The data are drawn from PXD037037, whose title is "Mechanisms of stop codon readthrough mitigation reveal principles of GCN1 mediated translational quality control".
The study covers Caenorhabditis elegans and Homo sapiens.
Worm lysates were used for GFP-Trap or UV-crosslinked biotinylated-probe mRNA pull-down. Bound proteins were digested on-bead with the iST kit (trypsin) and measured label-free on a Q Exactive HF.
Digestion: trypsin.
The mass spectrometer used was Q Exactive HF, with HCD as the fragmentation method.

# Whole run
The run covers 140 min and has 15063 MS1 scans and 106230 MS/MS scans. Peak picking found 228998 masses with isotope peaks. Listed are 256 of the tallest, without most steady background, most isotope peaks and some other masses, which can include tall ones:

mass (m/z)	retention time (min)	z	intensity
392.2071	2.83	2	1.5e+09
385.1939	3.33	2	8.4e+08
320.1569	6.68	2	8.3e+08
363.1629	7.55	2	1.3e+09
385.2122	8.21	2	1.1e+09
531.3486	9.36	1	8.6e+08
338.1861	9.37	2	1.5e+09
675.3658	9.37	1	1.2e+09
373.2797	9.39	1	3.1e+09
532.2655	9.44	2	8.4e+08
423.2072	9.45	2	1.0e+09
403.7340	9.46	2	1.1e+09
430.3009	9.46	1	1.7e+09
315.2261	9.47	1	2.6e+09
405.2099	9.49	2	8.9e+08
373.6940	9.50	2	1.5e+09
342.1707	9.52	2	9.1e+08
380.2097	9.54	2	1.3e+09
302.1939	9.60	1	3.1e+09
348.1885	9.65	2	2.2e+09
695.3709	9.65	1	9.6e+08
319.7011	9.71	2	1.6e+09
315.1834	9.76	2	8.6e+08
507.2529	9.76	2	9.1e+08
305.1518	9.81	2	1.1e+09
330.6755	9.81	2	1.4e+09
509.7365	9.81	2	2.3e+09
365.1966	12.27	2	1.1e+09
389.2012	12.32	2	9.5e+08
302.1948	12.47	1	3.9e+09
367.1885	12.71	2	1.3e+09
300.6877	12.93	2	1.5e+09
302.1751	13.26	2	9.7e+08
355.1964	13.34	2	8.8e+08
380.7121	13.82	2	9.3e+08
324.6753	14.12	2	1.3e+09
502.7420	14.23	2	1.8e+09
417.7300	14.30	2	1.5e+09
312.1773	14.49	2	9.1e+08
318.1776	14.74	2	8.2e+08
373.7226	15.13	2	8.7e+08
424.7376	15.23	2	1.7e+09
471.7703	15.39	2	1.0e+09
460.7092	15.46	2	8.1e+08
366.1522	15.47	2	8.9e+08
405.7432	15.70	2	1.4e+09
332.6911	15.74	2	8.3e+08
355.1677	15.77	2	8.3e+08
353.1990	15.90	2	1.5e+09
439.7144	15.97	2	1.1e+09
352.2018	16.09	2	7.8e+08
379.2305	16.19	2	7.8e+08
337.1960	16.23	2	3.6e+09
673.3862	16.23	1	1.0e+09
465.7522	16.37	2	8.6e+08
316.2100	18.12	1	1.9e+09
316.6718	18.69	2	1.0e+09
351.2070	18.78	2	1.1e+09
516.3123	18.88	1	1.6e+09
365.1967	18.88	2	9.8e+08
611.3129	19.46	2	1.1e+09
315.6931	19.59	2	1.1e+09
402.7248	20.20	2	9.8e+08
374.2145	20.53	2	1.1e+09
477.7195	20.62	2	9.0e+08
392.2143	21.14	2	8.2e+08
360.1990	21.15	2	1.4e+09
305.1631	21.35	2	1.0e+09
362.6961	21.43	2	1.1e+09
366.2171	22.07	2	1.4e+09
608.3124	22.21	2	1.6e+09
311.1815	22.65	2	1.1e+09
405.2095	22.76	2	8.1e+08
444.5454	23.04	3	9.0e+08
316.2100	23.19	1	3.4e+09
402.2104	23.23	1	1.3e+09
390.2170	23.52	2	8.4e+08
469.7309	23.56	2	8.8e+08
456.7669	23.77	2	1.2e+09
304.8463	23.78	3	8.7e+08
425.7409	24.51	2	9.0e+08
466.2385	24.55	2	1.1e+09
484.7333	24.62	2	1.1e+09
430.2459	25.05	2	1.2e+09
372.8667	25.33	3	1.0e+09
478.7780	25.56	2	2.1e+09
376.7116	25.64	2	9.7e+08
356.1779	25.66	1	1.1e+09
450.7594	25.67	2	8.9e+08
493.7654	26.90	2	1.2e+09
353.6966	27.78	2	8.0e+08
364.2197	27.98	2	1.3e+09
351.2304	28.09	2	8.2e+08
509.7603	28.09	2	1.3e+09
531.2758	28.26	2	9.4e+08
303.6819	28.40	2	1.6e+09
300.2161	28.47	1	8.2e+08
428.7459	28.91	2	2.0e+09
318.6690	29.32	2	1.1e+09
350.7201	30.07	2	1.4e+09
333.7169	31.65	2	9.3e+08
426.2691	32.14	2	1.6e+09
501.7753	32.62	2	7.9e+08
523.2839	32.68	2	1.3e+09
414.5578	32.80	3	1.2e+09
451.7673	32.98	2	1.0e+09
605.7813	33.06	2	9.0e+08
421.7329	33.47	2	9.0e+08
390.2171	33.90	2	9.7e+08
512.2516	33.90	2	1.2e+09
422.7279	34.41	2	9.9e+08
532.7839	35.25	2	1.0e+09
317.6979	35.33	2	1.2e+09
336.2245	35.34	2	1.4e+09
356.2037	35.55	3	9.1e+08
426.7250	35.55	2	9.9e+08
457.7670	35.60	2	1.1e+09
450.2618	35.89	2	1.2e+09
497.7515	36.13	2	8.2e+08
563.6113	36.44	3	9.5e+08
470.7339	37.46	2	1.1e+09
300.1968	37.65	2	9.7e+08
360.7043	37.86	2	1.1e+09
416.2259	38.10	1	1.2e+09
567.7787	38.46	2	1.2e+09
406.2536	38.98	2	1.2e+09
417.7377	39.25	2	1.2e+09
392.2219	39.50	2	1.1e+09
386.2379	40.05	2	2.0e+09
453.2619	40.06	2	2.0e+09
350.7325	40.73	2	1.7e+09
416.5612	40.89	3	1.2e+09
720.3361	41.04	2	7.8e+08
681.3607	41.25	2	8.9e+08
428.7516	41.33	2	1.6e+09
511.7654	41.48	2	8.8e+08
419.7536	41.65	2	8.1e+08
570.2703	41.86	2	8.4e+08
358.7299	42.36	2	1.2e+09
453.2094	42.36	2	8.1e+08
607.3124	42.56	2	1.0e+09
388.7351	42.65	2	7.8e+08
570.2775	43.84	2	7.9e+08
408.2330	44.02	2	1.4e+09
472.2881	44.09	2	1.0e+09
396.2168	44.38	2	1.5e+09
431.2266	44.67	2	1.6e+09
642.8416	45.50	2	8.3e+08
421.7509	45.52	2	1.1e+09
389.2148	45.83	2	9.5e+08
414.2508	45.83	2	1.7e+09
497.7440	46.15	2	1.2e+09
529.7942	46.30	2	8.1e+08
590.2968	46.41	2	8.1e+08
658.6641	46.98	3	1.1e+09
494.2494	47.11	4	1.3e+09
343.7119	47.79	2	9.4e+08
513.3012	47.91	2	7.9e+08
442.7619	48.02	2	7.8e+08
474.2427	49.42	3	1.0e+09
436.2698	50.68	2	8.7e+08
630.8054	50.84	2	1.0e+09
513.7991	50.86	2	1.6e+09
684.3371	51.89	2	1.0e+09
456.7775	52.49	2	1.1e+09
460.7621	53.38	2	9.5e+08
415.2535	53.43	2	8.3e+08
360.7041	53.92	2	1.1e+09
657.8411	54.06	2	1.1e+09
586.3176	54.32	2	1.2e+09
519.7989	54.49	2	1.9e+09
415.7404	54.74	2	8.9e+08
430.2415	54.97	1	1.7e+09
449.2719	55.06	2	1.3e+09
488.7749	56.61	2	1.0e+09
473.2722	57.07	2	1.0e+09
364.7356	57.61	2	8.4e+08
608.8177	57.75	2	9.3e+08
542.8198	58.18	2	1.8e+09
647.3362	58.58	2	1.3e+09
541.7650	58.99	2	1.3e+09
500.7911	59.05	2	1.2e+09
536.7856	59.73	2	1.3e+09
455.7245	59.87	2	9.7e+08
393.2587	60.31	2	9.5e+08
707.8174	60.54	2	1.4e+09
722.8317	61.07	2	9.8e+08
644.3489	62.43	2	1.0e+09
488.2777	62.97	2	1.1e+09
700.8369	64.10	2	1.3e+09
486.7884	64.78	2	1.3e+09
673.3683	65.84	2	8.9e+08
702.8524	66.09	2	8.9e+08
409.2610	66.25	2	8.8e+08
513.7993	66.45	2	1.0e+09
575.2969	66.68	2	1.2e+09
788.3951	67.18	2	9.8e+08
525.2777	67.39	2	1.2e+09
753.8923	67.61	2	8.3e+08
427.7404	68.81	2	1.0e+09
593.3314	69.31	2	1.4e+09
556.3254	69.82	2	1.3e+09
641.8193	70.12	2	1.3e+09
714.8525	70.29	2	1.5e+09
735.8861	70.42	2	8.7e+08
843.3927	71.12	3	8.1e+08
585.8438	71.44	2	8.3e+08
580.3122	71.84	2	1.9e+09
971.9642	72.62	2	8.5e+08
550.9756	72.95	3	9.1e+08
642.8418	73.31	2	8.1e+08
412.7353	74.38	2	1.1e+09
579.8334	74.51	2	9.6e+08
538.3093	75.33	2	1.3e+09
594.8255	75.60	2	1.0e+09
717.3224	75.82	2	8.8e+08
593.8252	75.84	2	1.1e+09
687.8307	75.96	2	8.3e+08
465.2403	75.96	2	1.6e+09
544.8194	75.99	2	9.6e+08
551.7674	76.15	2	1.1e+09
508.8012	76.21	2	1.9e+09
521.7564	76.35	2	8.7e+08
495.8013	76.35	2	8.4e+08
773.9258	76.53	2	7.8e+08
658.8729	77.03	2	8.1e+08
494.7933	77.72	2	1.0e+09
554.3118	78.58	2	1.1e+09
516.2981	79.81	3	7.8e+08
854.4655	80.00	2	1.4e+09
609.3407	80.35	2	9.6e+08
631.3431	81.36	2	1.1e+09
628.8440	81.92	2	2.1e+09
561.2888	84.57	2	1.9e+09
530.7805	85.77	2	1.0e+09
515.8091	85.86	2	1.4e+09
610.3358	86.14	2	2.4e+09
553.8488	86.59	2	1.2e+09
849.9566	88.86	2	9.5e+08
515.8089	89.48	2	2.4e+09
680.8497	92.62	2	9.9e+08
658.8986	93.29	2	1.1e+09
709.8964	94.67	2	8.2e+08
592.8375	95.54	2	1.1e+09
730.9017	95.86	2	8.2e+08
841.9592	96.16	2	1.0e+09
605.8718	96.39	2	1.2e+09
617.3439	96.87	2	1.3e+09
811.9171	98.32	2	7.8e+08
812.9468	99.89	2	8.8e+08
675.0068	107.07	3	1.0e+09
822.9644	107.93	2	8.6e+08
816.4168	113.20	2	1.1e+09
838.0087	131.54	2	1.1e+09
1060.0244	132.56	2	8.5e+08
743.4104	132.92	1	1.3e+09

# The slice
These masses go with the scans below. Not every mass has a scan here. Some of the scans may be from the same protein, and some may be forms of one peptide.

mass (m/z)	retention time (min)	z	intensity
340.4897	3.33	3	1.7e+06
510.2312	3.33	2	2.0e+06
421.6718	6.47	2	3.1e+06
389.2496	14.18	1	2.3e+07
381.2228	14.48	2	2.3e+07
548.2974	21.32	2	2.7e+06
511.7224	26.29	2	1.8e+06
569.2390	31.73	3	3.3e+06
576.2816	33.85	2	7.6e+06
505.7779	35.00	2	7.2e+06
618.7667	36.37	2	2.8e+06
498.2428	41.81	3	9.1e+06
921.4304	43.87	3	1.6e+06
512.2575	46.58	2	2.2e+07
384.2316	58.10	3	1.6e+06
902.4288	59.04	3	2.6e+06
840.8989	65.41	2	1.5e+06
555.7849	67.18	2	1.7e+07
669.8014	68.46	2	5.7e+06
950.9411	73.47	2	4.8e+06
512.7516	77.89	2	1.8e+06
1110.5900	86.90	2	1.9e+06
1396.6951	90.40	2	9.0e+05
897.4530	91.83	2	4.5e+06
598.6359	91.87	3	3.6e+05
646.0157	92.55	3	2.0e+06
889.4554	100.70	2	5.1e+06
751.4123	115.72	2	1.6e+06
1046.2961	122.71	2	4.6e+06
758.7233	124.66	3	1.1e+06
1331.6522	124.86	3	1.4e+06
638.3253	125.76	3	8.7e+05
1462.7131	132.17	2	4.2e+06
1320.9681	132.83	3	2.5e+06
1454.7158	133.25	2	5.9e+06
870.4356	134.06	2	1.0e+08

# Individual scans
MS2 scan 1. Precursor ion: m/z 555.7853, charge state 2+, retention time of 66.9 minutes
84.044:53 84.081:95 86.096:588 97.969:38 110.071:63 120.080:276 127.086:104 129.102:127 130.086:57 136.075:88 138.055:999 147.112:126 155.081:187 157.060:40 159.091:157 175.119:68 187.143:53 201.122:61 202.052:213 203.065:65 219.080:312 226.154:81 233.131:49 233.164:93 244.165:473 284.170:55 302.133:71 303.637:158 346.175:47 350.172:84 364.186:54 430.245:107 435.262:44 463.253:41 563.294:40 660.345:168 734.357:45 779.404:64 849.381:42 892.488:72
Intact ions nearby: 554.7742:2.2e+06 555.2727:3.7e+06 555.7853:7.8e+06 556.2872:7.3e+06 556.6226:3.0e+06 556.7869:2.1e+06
Interpretation: AM[Oxidation]LSYVWPK - high, 99%
Protein: Iron-sulfur clusters transporter ABCB7, mitochondrial (ABCB7, O75027, Homo sapiens)
What each peak is:
84.081  imm(K-NH3)
86.096  imm(L/I)
129.102  y1-H2O
130.086  y1-NH3
136.075  imm(Y)
147.112  y1
155.081  b2-CH4SO
159.091  imm(W)
219.080  b2
226.154  y2-H2O
244.165  y2
346.175  int. LSY-H2O
350.172  int. SYV
364.186  int. LSY
430.245  y3
463.253  int. LSYV
779.404  y6
892.488  y7

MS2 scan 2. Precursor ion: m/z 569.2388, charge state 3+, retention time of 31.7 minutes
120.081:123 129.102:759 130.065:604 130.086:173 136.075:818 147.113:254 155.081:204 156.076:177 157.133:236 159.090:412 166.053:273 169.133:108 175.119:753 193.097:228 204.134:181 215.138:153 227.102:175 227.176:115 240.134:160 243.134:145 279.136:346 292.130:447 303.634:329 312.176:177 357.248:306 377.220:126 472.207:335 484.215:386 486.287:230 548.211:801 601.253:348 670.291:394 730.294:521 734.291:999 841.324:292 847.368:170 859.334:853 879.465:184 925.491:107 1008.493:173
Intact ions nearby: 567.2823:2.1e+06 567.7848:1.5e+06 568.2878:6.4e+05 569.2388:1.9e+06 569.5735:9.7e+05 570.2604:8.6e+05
Interpretation: M[Oxidation]REDWIEEEC[Carbamidomethyl]HR - high, 99%
Protein: Syntabulin (SYBU, Q9NX95, Homo sapiens)
What each peak is:
159.090  imm(W)
175.119  y1
215.138  int. IE-CO
243.134  int. IE
312.176  y2
472.207  y3
484.215  b4-CH4SO
548.211  b4
601.253  y4
670.291  b5-CH4SO
730.294  y5
734.291  b5
841.324  y6-H2O
847.368  b6
859.334  y6

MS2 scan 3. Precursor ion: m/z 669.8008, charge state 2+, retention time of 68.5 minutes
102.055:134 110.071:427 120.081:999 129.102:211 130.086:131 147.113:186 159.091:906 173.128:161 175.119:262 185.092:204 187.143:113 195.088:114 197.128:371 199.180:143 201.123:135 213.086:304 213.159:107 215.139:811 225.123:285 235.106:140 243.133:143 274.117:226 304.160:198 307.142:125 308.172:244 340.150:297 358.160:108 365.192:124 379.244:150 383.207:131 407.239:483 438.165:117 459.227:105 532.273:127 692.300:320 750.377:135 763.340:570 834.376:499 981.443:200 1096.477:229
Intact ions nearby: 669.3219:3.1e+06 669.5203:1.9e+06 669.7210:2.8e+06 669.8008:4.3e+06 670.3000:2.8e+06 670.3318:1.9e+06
Interpretation: ELDFAAC[Carbamidomethyl]VEER - high, 99%
Protein: Syntabulin (SYBU, Q9NX95, Homo sapiens)
What each peak is:
102.055  a1
120.081  imm(F)
175.119  y1
215.139  a2
225.123  b2-H2O
243.133  b2
304.160  y2
340.150  b3-H2O
358.160  b3
532.273  y4
692.300  y5
763.340  y6
834.376  y7
981.443  y8
1096.477  y9

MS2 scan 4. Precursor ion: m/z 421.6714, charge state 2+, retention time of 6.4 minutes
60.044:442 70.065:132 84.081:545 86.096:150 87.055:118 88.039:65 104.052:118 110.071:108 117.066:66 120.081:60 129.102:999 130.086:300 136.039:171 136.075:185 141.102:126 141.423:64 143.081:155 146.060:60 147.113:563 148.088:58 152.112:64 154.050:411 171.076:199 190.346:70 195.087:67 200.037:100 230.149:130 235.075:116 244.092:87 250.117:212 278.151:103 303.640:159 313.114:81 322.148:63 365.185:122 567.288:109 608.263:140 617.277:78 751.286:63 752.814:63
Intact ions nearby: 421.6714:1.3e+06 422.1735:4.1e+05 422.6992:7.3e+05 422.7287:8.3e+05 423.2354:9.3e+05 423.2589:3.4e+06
Interpretation: SM[Oxidation]NESMK - high, 98%
Protein: Plasminogen receptor (KT) (PLGRKT, Q9HBL7, Homo sapiens)
What each peak is:
60.044  a1
84.081  imm(K-NH3)
87.055  imm(N)
104.052  imm(M)
129.102  y1-H2O
130.086  y1-NH3
147.113  y1
171.076  b2-CH4SO
235.075  b2
278.151  y2
365.185  y3
608.263  y5

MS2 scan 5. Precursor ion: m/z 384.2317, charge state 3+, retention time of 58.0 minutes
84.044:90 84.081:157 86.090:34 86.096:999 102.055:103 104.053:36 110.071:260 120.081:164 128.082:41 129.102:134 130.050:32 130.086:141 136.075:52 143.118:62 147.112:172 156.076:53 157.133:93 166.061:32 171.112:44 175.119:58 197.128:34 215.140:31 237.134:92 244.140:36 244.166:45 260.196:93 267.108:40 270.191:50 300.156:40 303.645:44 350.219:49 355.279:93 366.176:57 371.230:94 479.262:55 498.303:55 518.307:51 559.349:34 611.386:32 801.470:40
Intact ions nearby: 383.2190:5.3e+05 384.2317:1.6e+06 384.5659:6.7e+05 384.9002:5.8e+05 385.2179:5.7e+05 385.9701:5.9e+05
Interpretation: LVHEIGLELK - high, 99%
Protein: Pseudouridylate synthase TRUB2, mitochondrial (TRUB2, O95900, Homo sapiens)
What each peak is:
84.044  imm(E-H2O)
84.081  imm(K-NH3)
86.096  imm(L/I)
102.055  imm(E)
110.071  imm(H)
129.102  y1-H2O
130.086  y1-NH3
143.118  int. IG-CO
147.112  y1
171.112  int. IG
237.134  int. VH
260.196  y2
267.108  int. HE
300.156  int. EIG
350.219  b3
366.176  int. VHE
371.230  y3-H2O
479.262  b4
559.349  y5
801.470  y7

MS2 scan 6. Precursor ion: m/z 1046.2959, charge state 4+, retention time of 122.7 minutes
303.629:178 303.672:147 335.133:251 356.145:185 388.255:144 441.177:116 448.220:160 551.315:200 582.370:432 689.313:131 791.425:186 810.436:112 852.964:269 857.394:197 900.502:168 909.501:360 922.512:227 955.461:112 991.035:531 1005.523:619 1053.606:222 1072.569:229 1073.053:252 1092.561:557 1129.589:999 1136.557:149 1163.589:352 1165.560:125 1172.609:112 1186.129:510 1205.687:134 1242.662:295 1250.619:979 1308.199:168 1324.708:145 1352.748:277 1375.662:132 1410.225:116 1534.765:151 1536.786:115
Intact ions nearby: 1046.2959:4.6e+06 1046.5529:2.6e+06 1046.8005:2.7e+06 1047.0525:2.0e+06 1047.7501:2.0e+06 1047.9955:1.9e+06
Interpretation: RAVGVVPQDAVLFHNTIYYNLLYGNISASPEEVYAVAK as its M+1 isotope - fairly high, 85%
Protein: Iron-sulfur clusters transporter ABCB7, mitochondrial (ABCB7, O75027, Homo sapiens)
What each peak is:
335.133  int. YGN
356.145  int. PEE
388.255  y4
441.177  int. YYN
448.220  int. LYGN
551.315  y5
582.370  b6
689.313  int. PEEVYA
852.964  b16^2+
900.502  b17-H2O^2+
909.501  b17^2+
922.512  b9
991.035  b18^2+
1005.523  y9
1072.569  b19^2+
1092.561  y10
1129.589  b20^2+
1163.589  y11
1186.129  b21^2+
1205.687  b12
1242.662  b22^2+
1250.619  y12
1352.748  b13
1534.765  y15
1536.786  b28-NH3^2+

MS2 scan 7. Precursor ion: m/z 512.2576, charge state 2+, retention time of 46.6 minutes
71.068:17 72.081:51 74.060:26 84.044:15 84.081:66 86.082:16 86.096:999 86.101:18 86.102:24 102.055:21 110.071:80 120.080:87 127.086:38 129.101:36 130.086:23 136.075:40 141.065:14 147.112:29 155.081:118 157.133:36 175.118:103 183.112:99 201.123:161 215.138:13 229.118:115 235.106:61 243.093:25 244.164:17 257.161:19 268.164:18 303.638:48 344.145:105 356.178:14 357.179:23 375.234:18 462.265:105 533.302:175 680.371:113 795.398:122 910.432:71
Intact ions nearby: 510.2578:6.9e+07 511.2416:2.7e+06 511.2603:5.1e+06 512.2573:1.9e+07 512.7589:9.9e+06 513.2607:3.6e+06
Interpretation: LDDFWSLK - medium, 75%
Protein: Muskelin (MKLN1, Q9UL63, Homo sapiens), if the peptide is right
What each peak is:
84.081  imm(K-NH3)
86.096  imm(L/I)
120.080  imm(F)
129.101  y1-H2O
130.086  y1-NH3
147.112  y1
201.123  a2
229.118  b2
344.145  b3
533.302  y4
680.371  y5
795.398  y6
910.432  y7

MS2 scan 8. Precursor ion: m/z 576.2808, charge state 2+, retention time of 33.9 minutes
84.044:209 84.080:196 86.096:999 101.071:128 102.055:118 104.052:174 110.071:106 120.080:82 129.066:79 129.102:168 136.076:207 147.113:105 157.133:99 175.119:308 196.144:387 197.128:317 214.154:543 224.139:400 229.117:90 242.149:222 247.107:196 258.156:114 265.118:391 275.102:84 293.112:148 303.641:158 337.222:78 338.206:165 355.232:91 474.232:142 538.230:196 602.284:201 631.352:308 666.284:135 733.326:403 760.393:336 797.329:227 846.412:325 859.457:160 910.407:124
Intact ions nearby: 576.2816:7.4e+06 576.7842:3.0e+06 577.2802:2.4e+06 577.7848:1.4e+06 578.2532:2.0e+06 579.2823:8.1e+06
Interpretation: QLIMQSEM[Oxidation]R - high, 99%
Protein: Plasminogen receptor (KT) (PLGRKT, Q9HBL7, Homo sapiens)
What each peak is:
84.044  imm(E-H2O)
86.096  imm(L/I)
101.071  a1
102.055  imm(E)
104.052  imm(M)
175.119  y1
214.154  a2
224.139  b2-H2O
242.149  b2
258.156  y2-CH4SO
337.222  b3-H2O
338.206  b3-NH3
355.232  b3
474.232  y4-CH4SO
538.230  y4
602.284  y5-CH4SO
666.284  y5
733.326  y6-CH4SO
797.329  y6
846.412  y7-CH4SO
910.407  y7

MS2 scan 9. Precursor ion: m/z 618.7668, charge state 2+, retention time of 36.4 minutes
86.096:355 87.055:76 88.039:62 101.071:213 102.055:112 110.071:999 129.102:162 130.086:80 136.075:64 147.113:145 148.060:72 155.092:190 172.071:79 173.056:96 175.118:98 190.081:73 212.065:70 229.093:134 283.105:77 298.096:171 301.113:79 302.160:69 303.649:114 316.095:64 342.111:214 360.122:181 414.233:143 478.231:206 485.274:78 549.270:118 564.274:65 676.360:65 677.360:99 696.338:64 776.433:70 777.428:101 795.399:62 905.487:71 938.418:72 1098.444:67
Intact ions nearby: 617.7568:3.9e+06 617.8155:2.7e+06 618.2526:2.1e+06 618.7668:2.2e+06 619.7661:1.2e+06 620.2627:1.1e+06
Interpretation: ETM[Oxidation]YFAPSM[Oxidation]K - fairly high, 90%
Protein: H/ACA ribonucleoprotein complex non-core subunit NAF1 (NAF1, Q96HR8, Homo sapiens)
What each peak is:
102.055  a1
129.102  y1-H2O
130.086  y1-NH3
136.075  imm(Y)
147.113  y1
360.122  b3-H2O
414.233  y4-CH4SO
478.231  y4
485.274  y5-CH4SO
549.270  y5
696.338  y6
795.399  y7-CH4SO

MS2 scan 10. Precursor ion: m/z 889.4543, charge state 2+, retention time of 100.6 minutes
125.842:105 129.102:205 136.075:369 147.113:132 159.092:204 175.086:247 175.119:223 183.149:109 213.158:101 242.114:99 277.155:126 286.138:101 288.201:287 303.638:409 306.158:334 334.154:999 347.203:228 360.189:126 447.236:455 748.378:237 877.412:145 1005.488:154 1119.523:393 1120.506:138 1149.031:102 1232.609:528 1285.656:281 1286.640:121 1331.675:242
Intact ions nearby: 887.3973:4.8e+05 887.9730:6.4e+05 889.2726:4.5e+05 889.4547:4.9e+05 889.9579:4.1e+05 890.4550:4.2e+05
Interpretation: FWLVINQEGNMVTAR - high, 99%
Protein: Mitochondrial amidoxime-reducing component 1 (MTARC1, Q5VT66, Homo sapiens)
What each peak is:
159.092  imm(W)
175.119  y1
213.158  int. LV
306.158  a2
334.154  b2
347.203  y3
447.236  b3
748.378  y7
877.412  y8
1005.488  y9
1119.523  y10
1232.609  y11
1331.675  y12

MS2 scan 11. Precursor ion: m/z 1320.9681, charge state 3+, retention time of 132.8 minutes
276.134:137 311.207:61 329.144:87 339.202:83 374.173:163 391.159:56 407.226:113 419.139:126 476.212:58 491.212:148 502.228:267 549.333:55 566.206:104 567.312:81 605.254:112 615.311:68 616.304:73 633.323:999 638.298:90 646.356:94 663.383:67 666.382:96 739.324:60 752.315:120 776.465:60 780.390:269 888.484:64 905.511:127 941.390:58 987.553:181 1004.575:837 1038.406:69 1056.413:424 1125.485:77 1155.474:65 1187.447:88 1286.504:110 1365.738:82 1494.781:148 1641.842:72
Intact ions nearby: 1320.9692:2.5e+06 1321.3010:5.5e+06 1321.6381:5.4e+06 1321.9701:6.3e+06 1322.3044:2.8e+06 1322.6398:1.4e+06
Interpretation: YAVDSLNQM[Oxidation]SGNMLNLSDAPNTVATMATAVLIGYGVSR - very low, 15% / YAVDSLNQMSGNMLNLSDAPNTVATM[Oxidation]ATAVLIGYGVSR - very low, 10% / GAPPPGMMGPPPGMRPPMGPPM[Oxidation]GIPPGRGTPMGMPPPGMR as its M+1 isotope - very low, 10%
Protein: Iron-sulfur clusters transporter ABCB7, mitochondrial (ABCB7, O75027, Homo sapiens), if the peptide is right
What each peak is, taking the likeliest candidate:
1125.485  b10

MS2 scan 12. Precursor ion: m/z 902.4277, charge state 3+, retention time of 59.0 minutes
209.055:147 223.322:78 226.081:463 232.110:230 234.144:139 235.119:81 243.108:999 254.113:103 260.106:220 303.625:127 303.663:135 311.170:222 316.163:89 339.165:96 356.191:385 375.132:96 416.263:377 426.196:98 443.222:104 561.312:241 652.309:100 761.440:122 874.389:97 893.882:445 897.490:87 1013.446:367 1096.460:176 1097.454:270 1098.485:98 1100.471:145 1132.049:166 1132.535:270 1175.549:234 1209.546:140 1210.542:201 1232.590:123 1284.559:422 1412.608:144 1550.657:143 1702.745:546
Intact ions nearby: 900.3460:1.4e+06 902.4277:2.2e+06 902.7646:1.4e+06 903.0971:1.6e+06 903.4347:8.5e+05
Interpretation: NQLSPVNIHPSYAPSSPSSSNSGSYK - fairly high, 90%
Protein: Syntabulin (SYBU, Q9NX95, Homo sapiens)
What each peak is:
226.081  b2-NH3
235.119  int. HP
243.108  b2
311.170  int. PVN
339.165  b3-NH3
356.191  b3
426.196  b4-NH3
443.222  b4
561.312  int. PVNIH
1013.446  y10
1100.471  y11
1175.549  y23^2+
1284.559  y13
1702.745  y17

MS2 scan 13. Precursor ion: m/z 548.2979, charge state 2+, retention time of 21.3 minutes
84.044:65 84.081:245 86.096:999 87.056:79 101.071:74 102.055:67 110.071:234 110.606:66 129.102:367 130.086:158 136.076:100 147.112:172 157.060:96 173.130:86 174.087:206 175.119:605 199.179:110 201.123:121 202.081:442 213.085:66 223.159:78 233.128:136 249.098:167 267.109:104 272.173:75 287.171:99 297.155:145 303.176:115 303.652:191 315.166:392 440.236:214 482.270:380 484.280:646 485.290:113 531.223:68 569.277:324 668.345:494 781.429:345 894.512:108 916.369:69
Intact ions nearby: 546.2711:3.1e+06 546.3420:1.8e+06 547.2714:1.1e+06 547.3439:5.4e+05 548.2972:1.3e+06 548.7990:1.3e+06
Interpretation: NSLLVEHQR - high, 99%
Protein: Zinc finger protein 189 (ZNF189, O75820, Homo sapiens)
What each peak is:
84.044  imm(E-H2O)
86.096  imm(L/I)
87.056  a1
101.071  imm(Q)
102.055  imm(E)
110.071  imm(H)
173.130  int. SL-CO
174.087  a2
175.119  y1
201.123  int. SL
202.081  b2
249.098  int. EH-H2O
267.109  int. EH
287.171  a3
297.155  b3-H2O
303.176  y2
315.166  b3
440.236  y3
482.270  y8-H2O^2+
569.277  y4
668.345  y5
781.429  y6
894.512  y7

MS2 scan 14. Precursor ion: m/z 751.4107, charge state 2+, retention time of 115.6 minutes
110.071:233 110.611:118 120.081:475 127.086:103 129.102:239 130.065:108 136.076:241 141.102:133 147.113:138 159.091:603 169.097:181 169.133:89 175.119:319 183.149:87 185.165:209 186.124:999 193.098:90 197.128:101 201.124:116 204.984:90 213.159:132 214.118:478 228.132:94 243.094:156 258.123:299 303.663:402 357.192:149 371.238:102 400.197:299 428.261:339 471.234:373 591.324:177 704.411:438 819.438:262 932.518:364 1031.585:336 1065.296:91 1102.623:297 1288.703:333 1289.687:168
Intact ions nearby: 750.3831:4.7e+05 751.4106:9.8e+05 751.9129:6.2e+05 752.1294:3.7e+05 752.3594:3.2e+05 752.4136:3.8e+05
Interpretation: NVWAVLDLYGPVR - high, 99%
Protein: Neuralized-like protein 4 (NEURL4, Q96JN8, Homo sapiens)
What each peak is:
136.076  imm(Y)
159.091  imm(W)
169.133  int. PV-CO
175.119  y1
185.165  int. VL-CO
186.124  a2
197.128  int. PV
213.159  int. VL
214.118  b2
258.123  int. WA
357.192  int. VWA
371.238  y3
400.197  b3
428.261  y4
471.234  b4
591.324  y5
704.411  y6
819.438  y7
932.518  y8
1031.585  y9
1102.623  y10
1288.703  y11

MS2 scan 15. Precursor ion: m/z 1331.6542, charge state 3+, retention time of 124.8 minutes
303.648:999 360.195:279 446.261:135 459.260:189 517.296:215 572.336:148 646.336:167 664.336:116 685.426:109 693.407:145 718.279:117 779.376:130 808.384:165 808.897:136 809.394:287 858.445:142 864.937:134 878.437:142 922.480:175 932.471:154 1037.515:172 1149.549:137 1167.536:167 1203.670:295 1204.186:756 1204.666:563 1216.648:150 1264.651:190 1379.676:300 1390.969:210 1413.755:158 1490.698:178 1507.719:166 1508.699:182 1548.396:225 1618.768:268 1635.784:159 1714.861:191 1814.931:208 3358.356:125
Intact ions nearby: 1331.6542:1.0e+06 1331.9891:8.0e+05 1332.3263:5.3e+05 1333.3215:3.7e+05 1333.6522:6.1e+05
Interpretation: M[Oxidation]LVVLLQGTR[Deamidated]EEDDVVSEDLVQQDVQDLYEAGELK - fairly high, 95%
Protein: Annexin A6 (ANXA6, P08133, Homo sapiens)
What each peak is:
360.195  b3
446.261  y4
459.260  b4
517.296  y5
572.336  b5
646.336  y6
685.426  b6
808.897  b14^2+
809.394  y7
858.445  b15^2+
922.480  y8
1037.515  y9
1264.651  y11
1379.676  y12
1490.698  y13-NH3
1507.719  y13
1618.768  y14-NH3
1635.784  y14
1814.931  b16

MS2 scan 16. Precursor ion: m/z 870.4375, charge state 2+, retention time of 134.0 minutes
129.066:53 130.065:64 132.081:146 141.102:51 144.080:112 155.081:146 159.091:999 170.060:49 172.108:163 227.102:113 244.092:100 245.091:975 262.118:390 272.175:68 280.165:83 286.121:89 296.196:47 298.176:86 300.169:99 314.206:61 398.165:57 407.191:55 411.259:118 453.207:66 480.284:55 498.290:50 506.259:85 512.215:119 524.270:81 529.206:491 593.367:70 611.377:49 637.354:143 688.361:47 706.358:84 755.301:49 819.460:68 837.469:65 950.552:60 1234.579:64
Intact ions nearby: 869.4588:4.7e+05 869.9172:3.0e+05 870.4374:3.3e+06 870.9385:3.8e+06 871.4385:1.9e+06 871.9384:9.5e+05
Interpretation: GADPGMPEPTVLSLLWG - fairly high, 90%
Protein: Mitochondrial import receptor subunit TOM7 homolog (TOMM7, Q9P0U1, Homo sapiens)
What each peak is:
129.066  b2
159.091  imm(W)
244.092  b3
262.118  y2
280.165  int. PTV-H2O
286.121  int. PGM
296.196  int. TVL-H2O
298.176  int. PTV
314.206  int. TVL
398.165  b5
411.259  int. PTVL
498.290  int. PTVLS
512.215  int. PGMPE
524.270  int. PEPTV
529.206  b6
611.377  int. PTVLSL
637.354  int. PEPTVL
755.301  b8
1234.579  b13-H2O

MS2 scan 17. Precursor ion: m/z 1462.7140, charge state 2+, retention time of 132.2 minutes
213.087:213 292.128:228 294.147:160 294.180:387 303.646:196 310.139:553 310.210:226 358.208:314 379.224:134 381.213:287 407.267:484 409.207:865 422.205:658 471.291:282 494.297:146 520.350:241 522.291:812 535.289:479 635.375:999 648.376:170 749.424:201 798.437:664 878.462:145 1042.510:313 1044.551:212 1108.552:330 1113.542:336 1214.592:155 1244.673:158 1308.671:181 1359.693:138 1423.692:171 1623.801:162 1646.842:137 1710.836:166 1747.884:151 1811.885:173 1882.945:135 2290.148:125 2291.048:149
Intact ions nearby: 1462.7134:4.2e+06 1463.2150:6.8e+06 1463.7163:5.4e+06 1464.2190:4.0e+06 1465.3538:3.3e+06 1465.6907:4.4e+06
Interpretation: DPPVILYDEATSSLDSITEETILGAM[Oxidation]K - high, 99%
Protein: Iron-sulfur clusters transporter ABCB7, mitochondrial (ABCB7, O75027, Homo sapiens)
What each peak is:
213.087  b2
292.128  b3-H2O
294.147  y2
294.180  int. PPV
310.139  b3
310.210  int. PVI
358.208  y4-CH4SO
381.213  a4
407.267  int. PPVI
409.207  b4
422.205  y4
471.291  y5-CH4SO
494.297  a5
520.350  int. PPVIL
522.291  b5
535.289  y5
635.375  b6
648.376  y6
749.424  y7
798.437  b7
878.462  y8
1042.510  b9
1044.551  y10-CH4SO
1108.552  y10
1113.542  b10
1214.592  b11
1244.673  y12-CH4SO
1308.671  y12
1359.693  y13-CH4SO
1423.692  y13
1623.801  y15
1646.842  y16-CH4SO
1710.836  y16
1747.884  y17-CH4SO
1811.885  y17

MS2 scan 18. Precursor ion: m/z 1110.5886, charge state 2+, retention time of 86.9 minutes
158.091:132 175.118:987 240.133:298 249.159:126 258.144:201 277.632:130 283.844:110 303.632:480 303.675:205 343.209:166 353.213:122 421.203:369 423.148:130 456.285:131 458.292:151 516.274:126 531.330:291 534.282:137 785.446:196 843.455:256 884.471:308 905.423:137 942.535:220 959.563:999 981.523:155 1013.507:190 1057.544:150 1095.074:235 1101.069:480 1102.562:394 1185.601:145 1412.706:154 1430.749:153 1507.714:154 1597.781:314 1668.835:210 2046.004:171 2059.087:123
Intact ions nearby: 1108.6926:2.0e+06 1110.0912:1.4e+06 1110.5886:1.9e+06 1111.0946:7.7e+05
Interpretation: GSIYLAGQNIQDVSLESLRR as its M+1 isotope - fairly high, 90%
Protein: Iron-sulfur clusters transporter ABCB7, mitochondrial (ABCB7, O75027, Homo sapiens)
What each peak is:
158.091  y1-NH3
175.118  y1
240.133  b3-H2O
258.144  b3
421.203  b4
516.274  b5-H2O
531.330  y4
534.282  b5
843.455  y15^2+
942.535  y8-NH3
959.563  y8
981.523  y17^2+
1057.544  y9-NH3
1101.069  parent-H2O^2+
1185.601  y10-NH3
1668.835  y15-NH3

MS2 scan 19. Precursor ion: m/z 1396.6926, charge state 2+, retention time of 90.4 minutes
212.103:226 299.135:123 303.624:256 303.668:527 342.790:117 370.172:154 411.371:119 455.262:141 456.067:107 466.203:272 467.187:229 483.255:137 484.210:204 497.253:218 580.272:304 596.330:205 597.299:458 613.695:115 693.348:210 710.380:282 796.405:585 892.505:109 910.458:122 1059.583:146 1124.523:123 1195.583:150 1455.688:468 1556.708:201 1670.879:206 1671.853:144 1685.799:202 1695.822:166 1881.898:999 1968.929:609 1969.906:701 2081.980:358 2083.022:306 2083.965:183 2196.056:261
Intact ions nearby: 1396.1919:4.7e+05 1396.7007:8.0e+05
Interpretation: NPNSAILLSPVETPYANVDAEVHANR as its M+1 isotope - high, 99%
Protein: Syntabulin (SYBU, Q9NX95, Homo sapiens)
What each peak is:
212.103  b2
299.135  int. PNS
370.172  int. PNSA
466.203  b5-H2O
467.187  b5-NH3
483.255  int. PNSAI
484.210  b5
497.253  y4
580.272  b6-NH3
596.330  y5
597.299  b6
693.348  b7-NH3
710.380  b7
796.405  y7
892.505  b9-H2O
1124.523  y10
1195.583  y11
1455.688  y13
1556.708  y14
1685.799  y15
1881.898  y17
1968.929  y18
2081.980  y19
2196.056  b21

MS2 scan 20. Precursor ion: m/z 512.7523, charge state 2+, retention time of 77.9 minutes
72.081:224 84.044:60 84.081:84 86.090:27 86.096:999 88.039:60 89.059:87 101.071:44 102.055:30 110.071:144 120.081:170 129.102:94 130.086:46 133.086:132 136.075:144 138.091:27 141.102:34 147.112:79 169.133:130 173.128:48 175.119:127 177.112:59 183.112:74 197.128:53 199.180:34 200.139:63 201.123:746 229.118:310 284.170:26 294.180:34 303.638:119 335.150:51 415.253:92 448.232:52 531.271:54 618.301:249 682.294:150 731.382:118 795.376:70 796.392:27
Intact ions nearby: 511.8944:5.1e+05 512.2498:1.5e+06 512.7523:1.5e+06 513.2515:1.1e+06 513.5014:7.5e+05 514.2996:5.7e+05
Interpretation: DLLSM[Oxidation]LC[Carbamidomethyl]R as its M+1 isotope - high, 99%
Protein: Syntabulin (SYBU, Q9NX95, Homo sapiens)
What each peak is:
86.096  imm(L/I)
88.039  a1
175.119  y1
201.123  a2
229.118  b2
335.150  y2
448.232  y3
531.271  y4-CH4SO
618.301  y5-CH4SO
682.294  y5
731.382  y6-CH4SO
795.376  y6

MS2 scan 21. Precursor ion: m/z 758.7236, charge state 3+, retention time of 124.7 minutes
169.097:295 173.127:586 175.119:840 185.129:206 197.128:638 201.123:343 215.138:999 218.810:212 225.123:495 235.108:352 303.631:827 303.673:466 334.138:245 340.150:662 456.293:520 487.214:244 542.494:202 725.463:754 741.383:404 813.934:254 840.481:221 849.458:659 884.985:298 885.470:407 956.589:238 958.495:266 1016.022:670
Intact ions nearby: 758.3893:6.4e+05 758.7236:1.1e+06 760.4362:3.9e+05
Interpretation: ELDFAAC[Carbamidomethyl]VEERLDGVIPLAR as its M+1 isotope - fairly high, 90%
Protein: Syntabulin (SYBU, Q9NX95, Homo sapiens)
What each peak is:
175.119  y1
185.129  int. LA
215.138  a2
225.123  b2-H2O
334.138  int. DFA
340.150  b3-H2O
456.293  y4
487.214  b4-H2O
725.463  y7
813.934  y14^2+
840.481  y8
849.458  y15^2+
884.985  y16^2+
958.495  y17^2+
1016.022  y18^2+

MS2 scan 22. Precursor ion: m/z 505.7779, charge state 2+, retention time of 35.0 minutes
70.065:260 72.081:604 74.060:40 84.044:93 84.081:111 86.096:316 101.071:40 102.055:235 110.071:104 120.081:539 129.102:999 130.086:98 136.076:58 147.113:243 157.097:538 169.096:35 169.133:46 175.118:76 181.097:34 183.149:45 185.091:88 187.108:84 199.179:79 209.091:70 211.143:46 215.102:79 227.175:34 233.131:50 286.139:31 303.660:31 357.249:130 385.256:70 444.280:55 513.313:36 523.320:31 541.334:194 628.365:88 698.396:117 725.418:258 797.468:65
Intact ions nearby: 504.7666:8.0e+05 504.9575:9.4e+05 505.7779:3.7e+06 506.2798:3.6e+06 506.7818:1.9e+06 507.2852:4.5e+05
Interpretation: GVEPSPSPIK - high, 99%
Protein: Ubiquitin recognition factor in ER-associated degradation protein 1 (UFD1, Q92890, Homo sapiens)
What each peak is:
70.065  imm(P)
72.081  imm(V)
84.044  imm(E-H2O)
84.081  imm(K-NH3)
86.096  imm(L/I)
102.055  imm(E)
129.102  a2
130.086  y1-NH3
147.113  y1
157.097  b2
183.149  int. PI-CO
185.091  int. PS
211.143  int. PI
286.139  b3
357.249  y3
444.280  y4
523.320  y5-H2O
541.334  y5
628.365  y6
725.418  y7

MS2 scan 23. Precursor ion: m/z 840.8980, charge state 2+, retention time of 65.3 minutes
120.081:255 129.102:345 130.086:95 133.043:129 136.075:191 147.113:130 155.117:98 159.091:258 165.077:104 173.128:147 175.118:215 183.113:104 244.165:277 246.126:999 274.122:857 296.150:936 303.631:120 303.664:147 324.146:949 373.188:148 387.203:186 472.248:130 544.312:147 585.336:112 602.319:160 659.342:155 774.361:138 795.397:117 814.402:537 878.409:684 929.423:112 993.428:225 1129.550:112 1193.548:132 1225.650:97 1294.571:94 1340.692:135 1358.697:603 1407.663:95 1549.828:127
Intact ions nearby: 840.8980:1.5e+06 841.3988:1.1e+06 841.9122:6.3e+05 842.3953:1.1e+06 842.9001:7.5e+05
Interpretation: C[Carbamidomethyl]ILTTVDPDTGVM[Oxidation]SR - fairly high, 90%
Protein: Mitochondrial amidoxime-reducing component 1 (MTARC1, Q5VT66, Homo sapiens)
What each peak is:
133.043  a1
175.118  y1
246.126  a2
274.122  b2
387.203  b3
602.319  y6-CH4SO
814.402  y8-CH4SO
878.409  y8
929.423  y9-CH4SO
993.428  y9
1129.550  y11-CH4SO
1193.548  y11
1294.571  y12
1407.663  y13

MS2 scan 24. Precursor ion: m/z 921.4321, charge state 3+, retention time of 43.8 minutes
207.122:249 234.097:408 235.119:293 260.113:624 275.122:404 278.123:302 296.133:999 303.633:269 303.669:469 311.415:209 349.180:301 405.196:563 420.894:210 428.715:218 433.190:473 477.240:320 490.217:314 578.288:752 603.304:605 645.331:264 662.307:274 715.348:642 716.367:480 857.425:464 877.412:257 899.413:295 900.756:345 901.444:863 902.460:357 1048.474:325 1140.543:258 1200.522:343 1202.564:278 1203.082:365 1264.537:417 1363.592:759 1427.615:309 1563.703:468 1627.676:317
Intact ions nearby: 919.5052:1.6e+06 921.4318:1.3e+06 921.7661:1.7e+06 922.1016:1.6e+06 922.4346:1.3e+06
Interpretation: GTHHGLLANPHSIYSEM[Oxidation]WHTQSSR - high, 99%
Protein: Iron-sulfur clusters transporter ABCB7, mitochondrial (ABCB7, O75027, Homo sapiens)
What each peak is:
207.122  int. PH-CO
235.119  int. PH
278.123  b3-H2O
296.133  b3
349.180  y3
405.196  a4
433.190  b4
477.240  y4
490.217  b5
578.288  y5
603.304  b6
715.348  y6
901.444  y7
1048.474  y8
1264.537  y10
1427.615  y11

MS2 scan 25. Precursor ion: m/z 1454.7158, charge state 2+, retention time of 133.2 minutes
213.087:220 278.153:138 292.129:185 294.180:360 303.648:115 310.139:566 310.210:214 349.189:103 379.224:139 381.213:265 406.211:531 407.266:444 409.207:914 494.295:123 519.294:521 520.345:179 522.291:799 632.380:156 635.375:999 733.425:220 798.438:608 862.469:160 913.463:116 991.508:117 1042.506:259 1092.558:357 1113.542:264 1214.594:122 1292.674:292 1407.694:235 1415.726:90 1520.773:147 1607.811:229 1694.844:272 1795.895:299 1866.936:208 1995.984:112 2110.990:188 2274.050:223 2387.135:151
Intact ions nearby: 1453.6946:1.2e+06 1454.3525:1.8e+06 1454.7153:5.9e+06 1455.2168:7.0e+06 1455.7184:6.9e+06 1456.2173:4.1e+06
Compared with scan 17, the neutral mass is about 16.00 Da lighter. Recurring here: that scan's b3, b4, b5, b6, b7, b9, b10 and b11. Shifted by that mass: that scan's y2 to 278.153, y4 to 406.211, y5 to 519.294, y6 to 632.380, y7 to 733.425.
Interpretation: DPPVILYDEATSSLDSITEETILGAMK - high, 99%
Protein: Iron-sulfur clusters transporter ABCB7, mitochondrial (ABCB7, O75027, Homo sapiens)
What each peak is:
213.087  b2
278.153  y2
292.129  b3-H2O
294.180  int. PPV
310.139  b3
310.210  int. PVI
349.189  y3
381.213  a4
406.211  y4
407.266  int. PPVI
409.207  b4
494.295  a5
519.294  y5
520.345  int. PPVIL
522.291  b5
632.380  y6
635.375  b6
733.425  y7
798.438  b7
862.469  y8
913.463  b8
991.508  y9
1042.506  b9
1092.558  y10
1113.542  b10
1214.594  b11
1292.674  y12
1407.694  y13
1520.773  y14
1607.811  y15
1694.844  y16
1795.895  y17
1866.936  y18
1995.984  y19
2110.990  y20
2274.050  y21
2387.135  y22

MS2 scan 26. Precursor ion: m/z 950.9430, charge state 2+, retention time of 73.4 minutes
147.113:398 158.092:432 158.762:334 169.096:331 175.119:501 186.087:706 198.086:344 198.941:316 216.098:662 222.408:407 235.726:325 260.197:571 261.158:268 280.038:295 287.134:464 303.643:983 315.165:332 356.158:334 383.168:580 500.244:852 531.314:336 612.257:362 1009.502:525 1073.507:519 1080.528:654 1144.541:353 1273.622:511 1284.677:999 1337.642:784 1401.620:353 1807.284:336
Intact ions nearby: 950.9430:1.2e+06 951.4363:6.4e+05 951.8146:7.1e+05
Interpretation: NATNVEQAFM[Dioxidation]TMAAEIK - very low, 35% / NATNVEQSFM[Oxidation]TMAAEIK - very low, 30% / NATNVEQAFMTM[Dioxidation]AAEIK - very low, 25%
Protein: Ras-related protein Rab-1B (RAB1B, Q9H0U4, Homo sapiens) (or a close relative), if the peptide is right
What each peak is, taking the likeliest candidate:
147.113  y1
158.092  a2
186.087  b2
260.197  y2
287.134  b3
315.165  int. TNV
383.168  b4-H2O
500.244  b5
531.314  y5
612.257  b6-NH3
1073.507  y9
1144.541  y10
1401.620  y12

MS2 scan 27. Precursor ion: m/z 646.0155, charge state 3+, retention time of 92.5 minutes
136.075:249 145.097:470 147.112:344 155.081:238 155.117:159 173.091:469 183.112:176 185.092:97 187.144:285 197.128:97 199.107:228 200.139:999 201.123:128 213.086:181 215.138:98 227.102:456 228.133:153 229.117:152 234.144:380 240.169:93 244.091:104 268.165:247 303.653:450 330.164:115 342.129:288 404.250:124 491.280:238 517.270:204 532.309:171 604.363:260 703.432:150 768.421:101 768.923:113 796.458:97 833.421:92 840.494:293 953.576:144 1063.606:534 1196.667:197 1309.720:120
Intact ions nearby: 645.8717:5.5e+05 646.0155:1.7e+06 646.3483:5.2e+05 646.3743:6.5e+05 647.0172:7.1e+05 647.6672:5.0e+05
Interpretation: ATIDPELNEIHVLSGLSK - high, 99%
Protein: Muskelin (MKLN1, Q9UL63, Homo sapiens)
What each peak is:
145.097  a2
147.112  y1
155.081  b2-H2O
173.091  b2
234.144  y2
268.165  b3-H2O
330.164  int. TID
342.129  int. DPE
404.250  y4
491.280  y5
604.363  y6
703.432  y7
768.421  y14^2+
768.923  y14^2+ 13C
840.494  y8
953.576  y9
1196.667  y11

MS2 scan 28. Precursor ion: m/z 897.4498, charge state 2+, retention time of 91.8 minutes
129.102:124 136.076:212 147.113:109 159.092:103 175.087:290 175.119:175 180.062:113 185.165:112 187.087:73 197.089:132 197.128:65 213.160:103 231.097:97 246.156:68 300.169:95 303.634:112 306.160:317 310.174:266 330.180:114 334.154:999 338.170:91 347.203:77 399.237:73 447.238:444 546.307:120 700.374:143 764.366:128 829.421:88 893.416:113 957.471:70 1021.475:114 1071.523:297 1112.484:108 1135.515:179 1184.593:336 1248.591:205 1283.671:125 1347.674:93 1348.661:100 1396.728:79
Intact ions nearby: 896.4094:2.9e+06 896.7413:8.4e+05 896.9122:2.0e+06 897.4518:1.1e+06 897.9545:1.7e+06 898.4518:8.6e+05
Compared with scan 10, the neutral mass is about 15.99 Da heavier. Shared peaks include scan 10's b2, b3, y1 and y3. Shifted by that mass: scan 10's y7 to 764.366, y8 to 893.416, y9 to 1021.475, y10 to 1135.515, y11 to 1248.591.
Interpretation: FWLVINQEGNM[Oxidation]VTAR - high, 99%
Protein: Mitochondrial amidoxime-reducing component 1 (MTARC1, Q5VT66, Homo sapiens)
What each peak is:
159.092  imm(W)
175.119  y1
185.165  int. LV-CO
213.160  int. LV
246.156  y2
300.169  int. WL
306.160  a2
330.180  y3-NH3
334.154  b2
347.203  y3
399.237  int. WLV
447.238  b3
546.307  b4
700.374  y7-CH4SO
764.366  y7
829.421  y8-CH4SO
893.416  y8
957.471  y9-CH4SO
1021.475  y9
1071.523  y10-CH4SO
1135.515  y10
1184.593  y11-CH4SO
1248.591  y11
1283.671  y12-CH4SO
1347.674  y12

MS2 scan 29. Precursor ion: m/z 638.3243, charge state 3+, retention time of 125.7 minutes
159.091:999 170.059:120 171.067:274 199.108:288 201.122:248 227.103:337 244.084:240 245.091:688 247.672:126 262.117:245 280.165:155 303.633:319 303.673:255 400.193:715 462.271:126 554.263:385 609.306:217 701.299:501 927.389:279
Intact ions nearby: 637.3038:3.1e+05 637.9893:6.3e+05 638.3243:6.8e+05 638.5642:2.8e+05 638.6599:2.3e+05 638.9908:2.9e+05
Interpretation: RGADPGM[Oxidation]PEPTVLSLLWG as its M+1 isotope - fairly high, 85%
Protein: Mitochondrial import receptor subunit TOM7 homolog (TOMM7, Q9P0U1, Homo sapiens)
What each peak is:
159.091  imm(W)
199.108  int. PT
201.122  int. TV
227.103  int. PE
262.117  y2
400.193  b4
554.263  b6
701.299  b7
927.389  b9

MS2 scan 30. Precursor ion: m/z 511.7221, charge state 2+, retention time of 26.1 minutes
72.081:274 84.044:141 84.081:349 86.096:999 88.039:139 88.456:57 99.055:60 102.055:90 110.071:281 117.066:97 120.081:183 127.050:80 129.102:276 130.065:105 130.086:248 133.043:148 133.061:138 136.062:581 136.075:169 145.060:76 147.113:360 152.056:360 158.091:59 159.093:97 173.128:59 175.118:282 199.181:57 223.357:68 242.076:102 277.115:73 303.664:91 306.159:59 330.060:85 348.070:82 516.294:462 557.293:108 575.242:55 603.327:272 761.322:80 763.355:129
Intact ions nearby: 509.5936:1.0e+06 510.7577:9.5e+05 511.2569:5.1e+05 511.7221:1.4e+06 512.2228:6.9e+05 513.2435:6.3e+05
Interpretation: GSDC[Carbamidomethyl]SPIMR - high, 99%
Protein: Syntabulin (SYBU, Q9NX95, Homo sapiens)
What each peak is:
86.096  imm(L/I)
88.039  imm(D)
117.066  a2
127.050  b2-H2O
133.043  imm(C(cam))
145.060  b2
158.091  y1-NH3
175.118  y1
242.076  b3-H2O
306.159  y2
516.294  y4
603.327  y5
763.355  y6

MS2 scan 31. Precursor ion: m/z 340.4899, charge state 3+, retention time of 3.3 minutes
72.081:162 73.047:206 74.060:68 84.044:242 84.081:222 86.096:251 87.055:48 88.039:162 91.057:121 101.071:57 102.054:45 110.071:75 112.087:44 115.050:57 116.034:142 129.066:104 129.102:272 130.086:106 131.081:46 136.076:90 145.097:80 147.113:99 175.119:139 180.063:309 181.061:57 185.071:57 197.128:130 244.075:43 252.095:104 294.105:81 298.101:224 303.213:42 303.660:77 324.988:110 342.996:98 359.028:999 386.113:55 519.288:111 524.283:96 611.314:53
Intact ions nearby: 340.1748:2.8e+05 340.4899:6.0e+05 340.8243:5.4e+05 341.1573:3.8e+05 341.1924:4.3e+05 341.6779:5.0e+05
Interpretation: QC[Carbamidomethyl]DPSERK - fairly high, 90%
Protein: Mitochondrial amidoxime-reducing component 1 (MTARC1, Q5VT66, Homo sapiens)
What each peak is:
74.060  y1^2+
84.044  imm(E-H2O)
84.081  imm(K-NH3)
88.039  imm(D)
101.071  a1
102.054  imm(E)
112.087  imm(R-NH3)
129.102  y1-H2O
130.086  y1-NH3
147.113  y1
303.213  y2
386.113  b3-H2O
519.288  y4

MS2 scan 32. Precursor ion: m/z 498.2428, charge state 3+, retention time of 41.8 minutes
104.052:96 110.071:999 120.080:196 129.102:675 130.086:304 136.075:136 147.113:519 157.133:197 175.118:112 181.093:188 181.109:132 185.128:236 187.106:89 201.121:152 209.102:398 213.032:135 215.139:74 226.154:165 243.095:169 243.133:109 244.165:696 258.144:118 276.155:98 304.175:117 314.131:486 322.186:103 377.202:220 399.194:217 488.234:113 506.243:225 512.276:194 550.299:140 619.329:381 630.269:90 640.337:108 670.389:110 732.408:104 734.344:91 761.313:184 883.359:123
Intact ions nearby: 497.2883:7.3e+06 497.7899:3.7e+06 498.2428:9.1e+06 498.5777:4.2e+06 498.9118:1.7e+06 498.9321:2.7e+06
Interpretation: MKGEAEDILETEK - high, 99%
Protein: Plasminogen receptor (KT) (PLGRKT, Q9HBL7, Homo sapiens)
What each peak is:
104.052  imm(M)
129.102  y1-H2O
130.086  y1-NH3
147.113  y1
258.144  y2-H2O
276.155  y2
377.202  y3
488.234  y4-H2O
506.243  y4
619.329  y5
732.408  y6
761.313  b7

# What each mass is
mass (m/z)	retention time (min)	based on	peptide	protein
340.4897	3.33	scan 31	QC[Carbamidomethyl]DPSERK	MTARC1
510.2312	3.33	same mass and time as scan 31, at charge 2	QC[Carbamidomethyl]DPSERK	MTARC1
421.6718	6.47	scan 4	SM[Oxidation]NESMK	PLGRKT
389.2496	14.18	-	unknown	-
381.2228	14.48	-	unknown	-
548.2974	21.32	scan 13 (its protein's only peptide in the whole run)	NSLLVEHQR	ZNF189 (rests on one peptide)
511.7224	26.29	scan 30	GSDC[Carbamidomethyl]SPIMR	SYBU
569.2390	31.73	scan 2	M[Oxidation]REDWIEEEC[Carbamidomethyl]HR	SYBU
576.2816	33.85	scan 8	QLIMQSEM[Oxidation]R	PLGRKT
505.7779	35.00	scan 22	GVEPSPSPIK	UFD1
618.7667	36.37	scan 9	ETM[Oxidation]YFAPSM[Oxidation]K	NAF1
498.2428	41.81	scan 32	MKGEAEDILETEK	PLGRKT
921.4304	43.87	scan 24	GTHHGLLANPHSIYSEM[Oxidation]WHTQSSR	ABCB7
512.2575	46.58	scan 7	LDDFWSLK (uncertain)	MKLN1, if the peptide is right
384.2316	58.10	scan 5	LVHEIGLELK	TRUB2
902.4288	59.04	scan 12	NQLSPVNIHPSYAPSSPSSSNSGSYK	SYBU
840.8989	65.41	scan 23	C[Carbamidomethyl]ILTTVDPDTGVM[Oxidation]SR	MTARC1
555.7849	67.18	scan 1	AM[Oxidation]LSYVWPK	ABCB7
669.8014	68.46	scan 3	ELDFAAC[Carbamidomethyl]VEER	SYBU
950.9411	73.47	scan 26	NATNVEQAFM[Dioxidation]TMAAEIK (only a guess)	RAB1B (or a close relative), if the peptide is right
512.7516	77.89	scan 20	DLLSM[Oxidation]LC[Carbamidomethyl]R as its M+1 isotope	SYBU
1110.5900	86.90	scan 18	GSIYLAGQNIQDVSLESLRR as its M+1 isotope	ABCB7
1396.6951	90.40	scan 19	NPNSAILLSPVETPYANVDAEVHANR as its M+1 isotope	SYBU
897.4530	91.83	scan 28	FWLVINQEGNM[Oxidation]VTAR	MTARC1
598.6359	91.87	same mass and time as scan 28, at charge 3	FWLVINQEGNM[Oxidation]VTAR	MTARC1
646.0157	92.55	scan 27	ATIDPELNEIHVLSGLSK	MKLN1
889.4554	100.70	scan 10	FWLVINQEGNMVTAR	MTARC1
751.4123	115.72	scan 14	NVWAVLDLYGPVR	NEURL4
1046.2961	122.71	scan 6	RAVGVVPQDAVLFHNTIYYNLLYGNISASPEEVYAVAK as its M+1 isotope	ABCB7
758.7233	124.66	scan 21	ELDFAAC[Carbamidomethyl]VEERLDGVIPLAR as its M+1 isotope	SYBU
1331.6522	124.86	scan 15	M[Oxidation]LVVLLQGTR[Deamidated]EEDDVVSEDLVQQDVQDLYEAGELK	ANXA6
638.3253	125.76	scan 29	RGADPGM[Oxidation]PEPTVLSLLWG as its M+1 isotope	TOMM7
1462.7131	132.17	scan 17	DPPVILYDEATSSLDSITEETILGAM[Oxidation]K	ABCB7
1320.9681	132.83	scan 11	YAVDSLNQM[Oxidation]SGNMLNLSDAPNTVATMATAVLIGYGVSR (only a guess)	ABCB7, if the peptide is right
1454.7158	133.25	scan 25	DPPVILYDEATSSLDSITEETILGAMK	ABCB7
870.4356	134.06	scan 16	GADPGMPEPTVLSLLWG	TOMM7

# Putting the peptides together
- Scans 1, 6, 17, 18, 24 and 25: 5 peptides of Iron-sulfur clusters transporter ABCB7, mitochondrial (ABCB7, O75027, Homo sapiens). These scans cover residues 123-131, 527-583, 626-652 and 688-711 of its 752 residues. Scan 11 may belong here too.
- Scans 2, 3, 12, 19, 20, 21 and 30: 7 peptides of Syntabulin (SYBU, Q9NX95, Homo sapiens). These scans cover residues 203-245, 309-320, 547-572 and 576-595 of its 663 residues.
- Scans 4, 8 and 32: 3 peptides of Plasminogen receptor (KT) (PLGRKT, Q9HBL7, Homo sapiens). These scans cover residues 8-14, 31-39 and 106-118 of its 147 residues.
- Scans 10, 23, 28 and 31: 3 peptides of Mitochondrial amidoxime-reducing component 1 (MTARC1, Q5VT66, Homo sapiens). These scans cover residues 93-107, 273-287 and 299-306 of its 337 residues.
- Scans 16 and 29: 2 peptides of Mitochondrial import receptor subunit TOM7 homolog (TOMM7, Q9P0U1, Homo sapiens). These scans cover residues 38-55 of its 55 residues.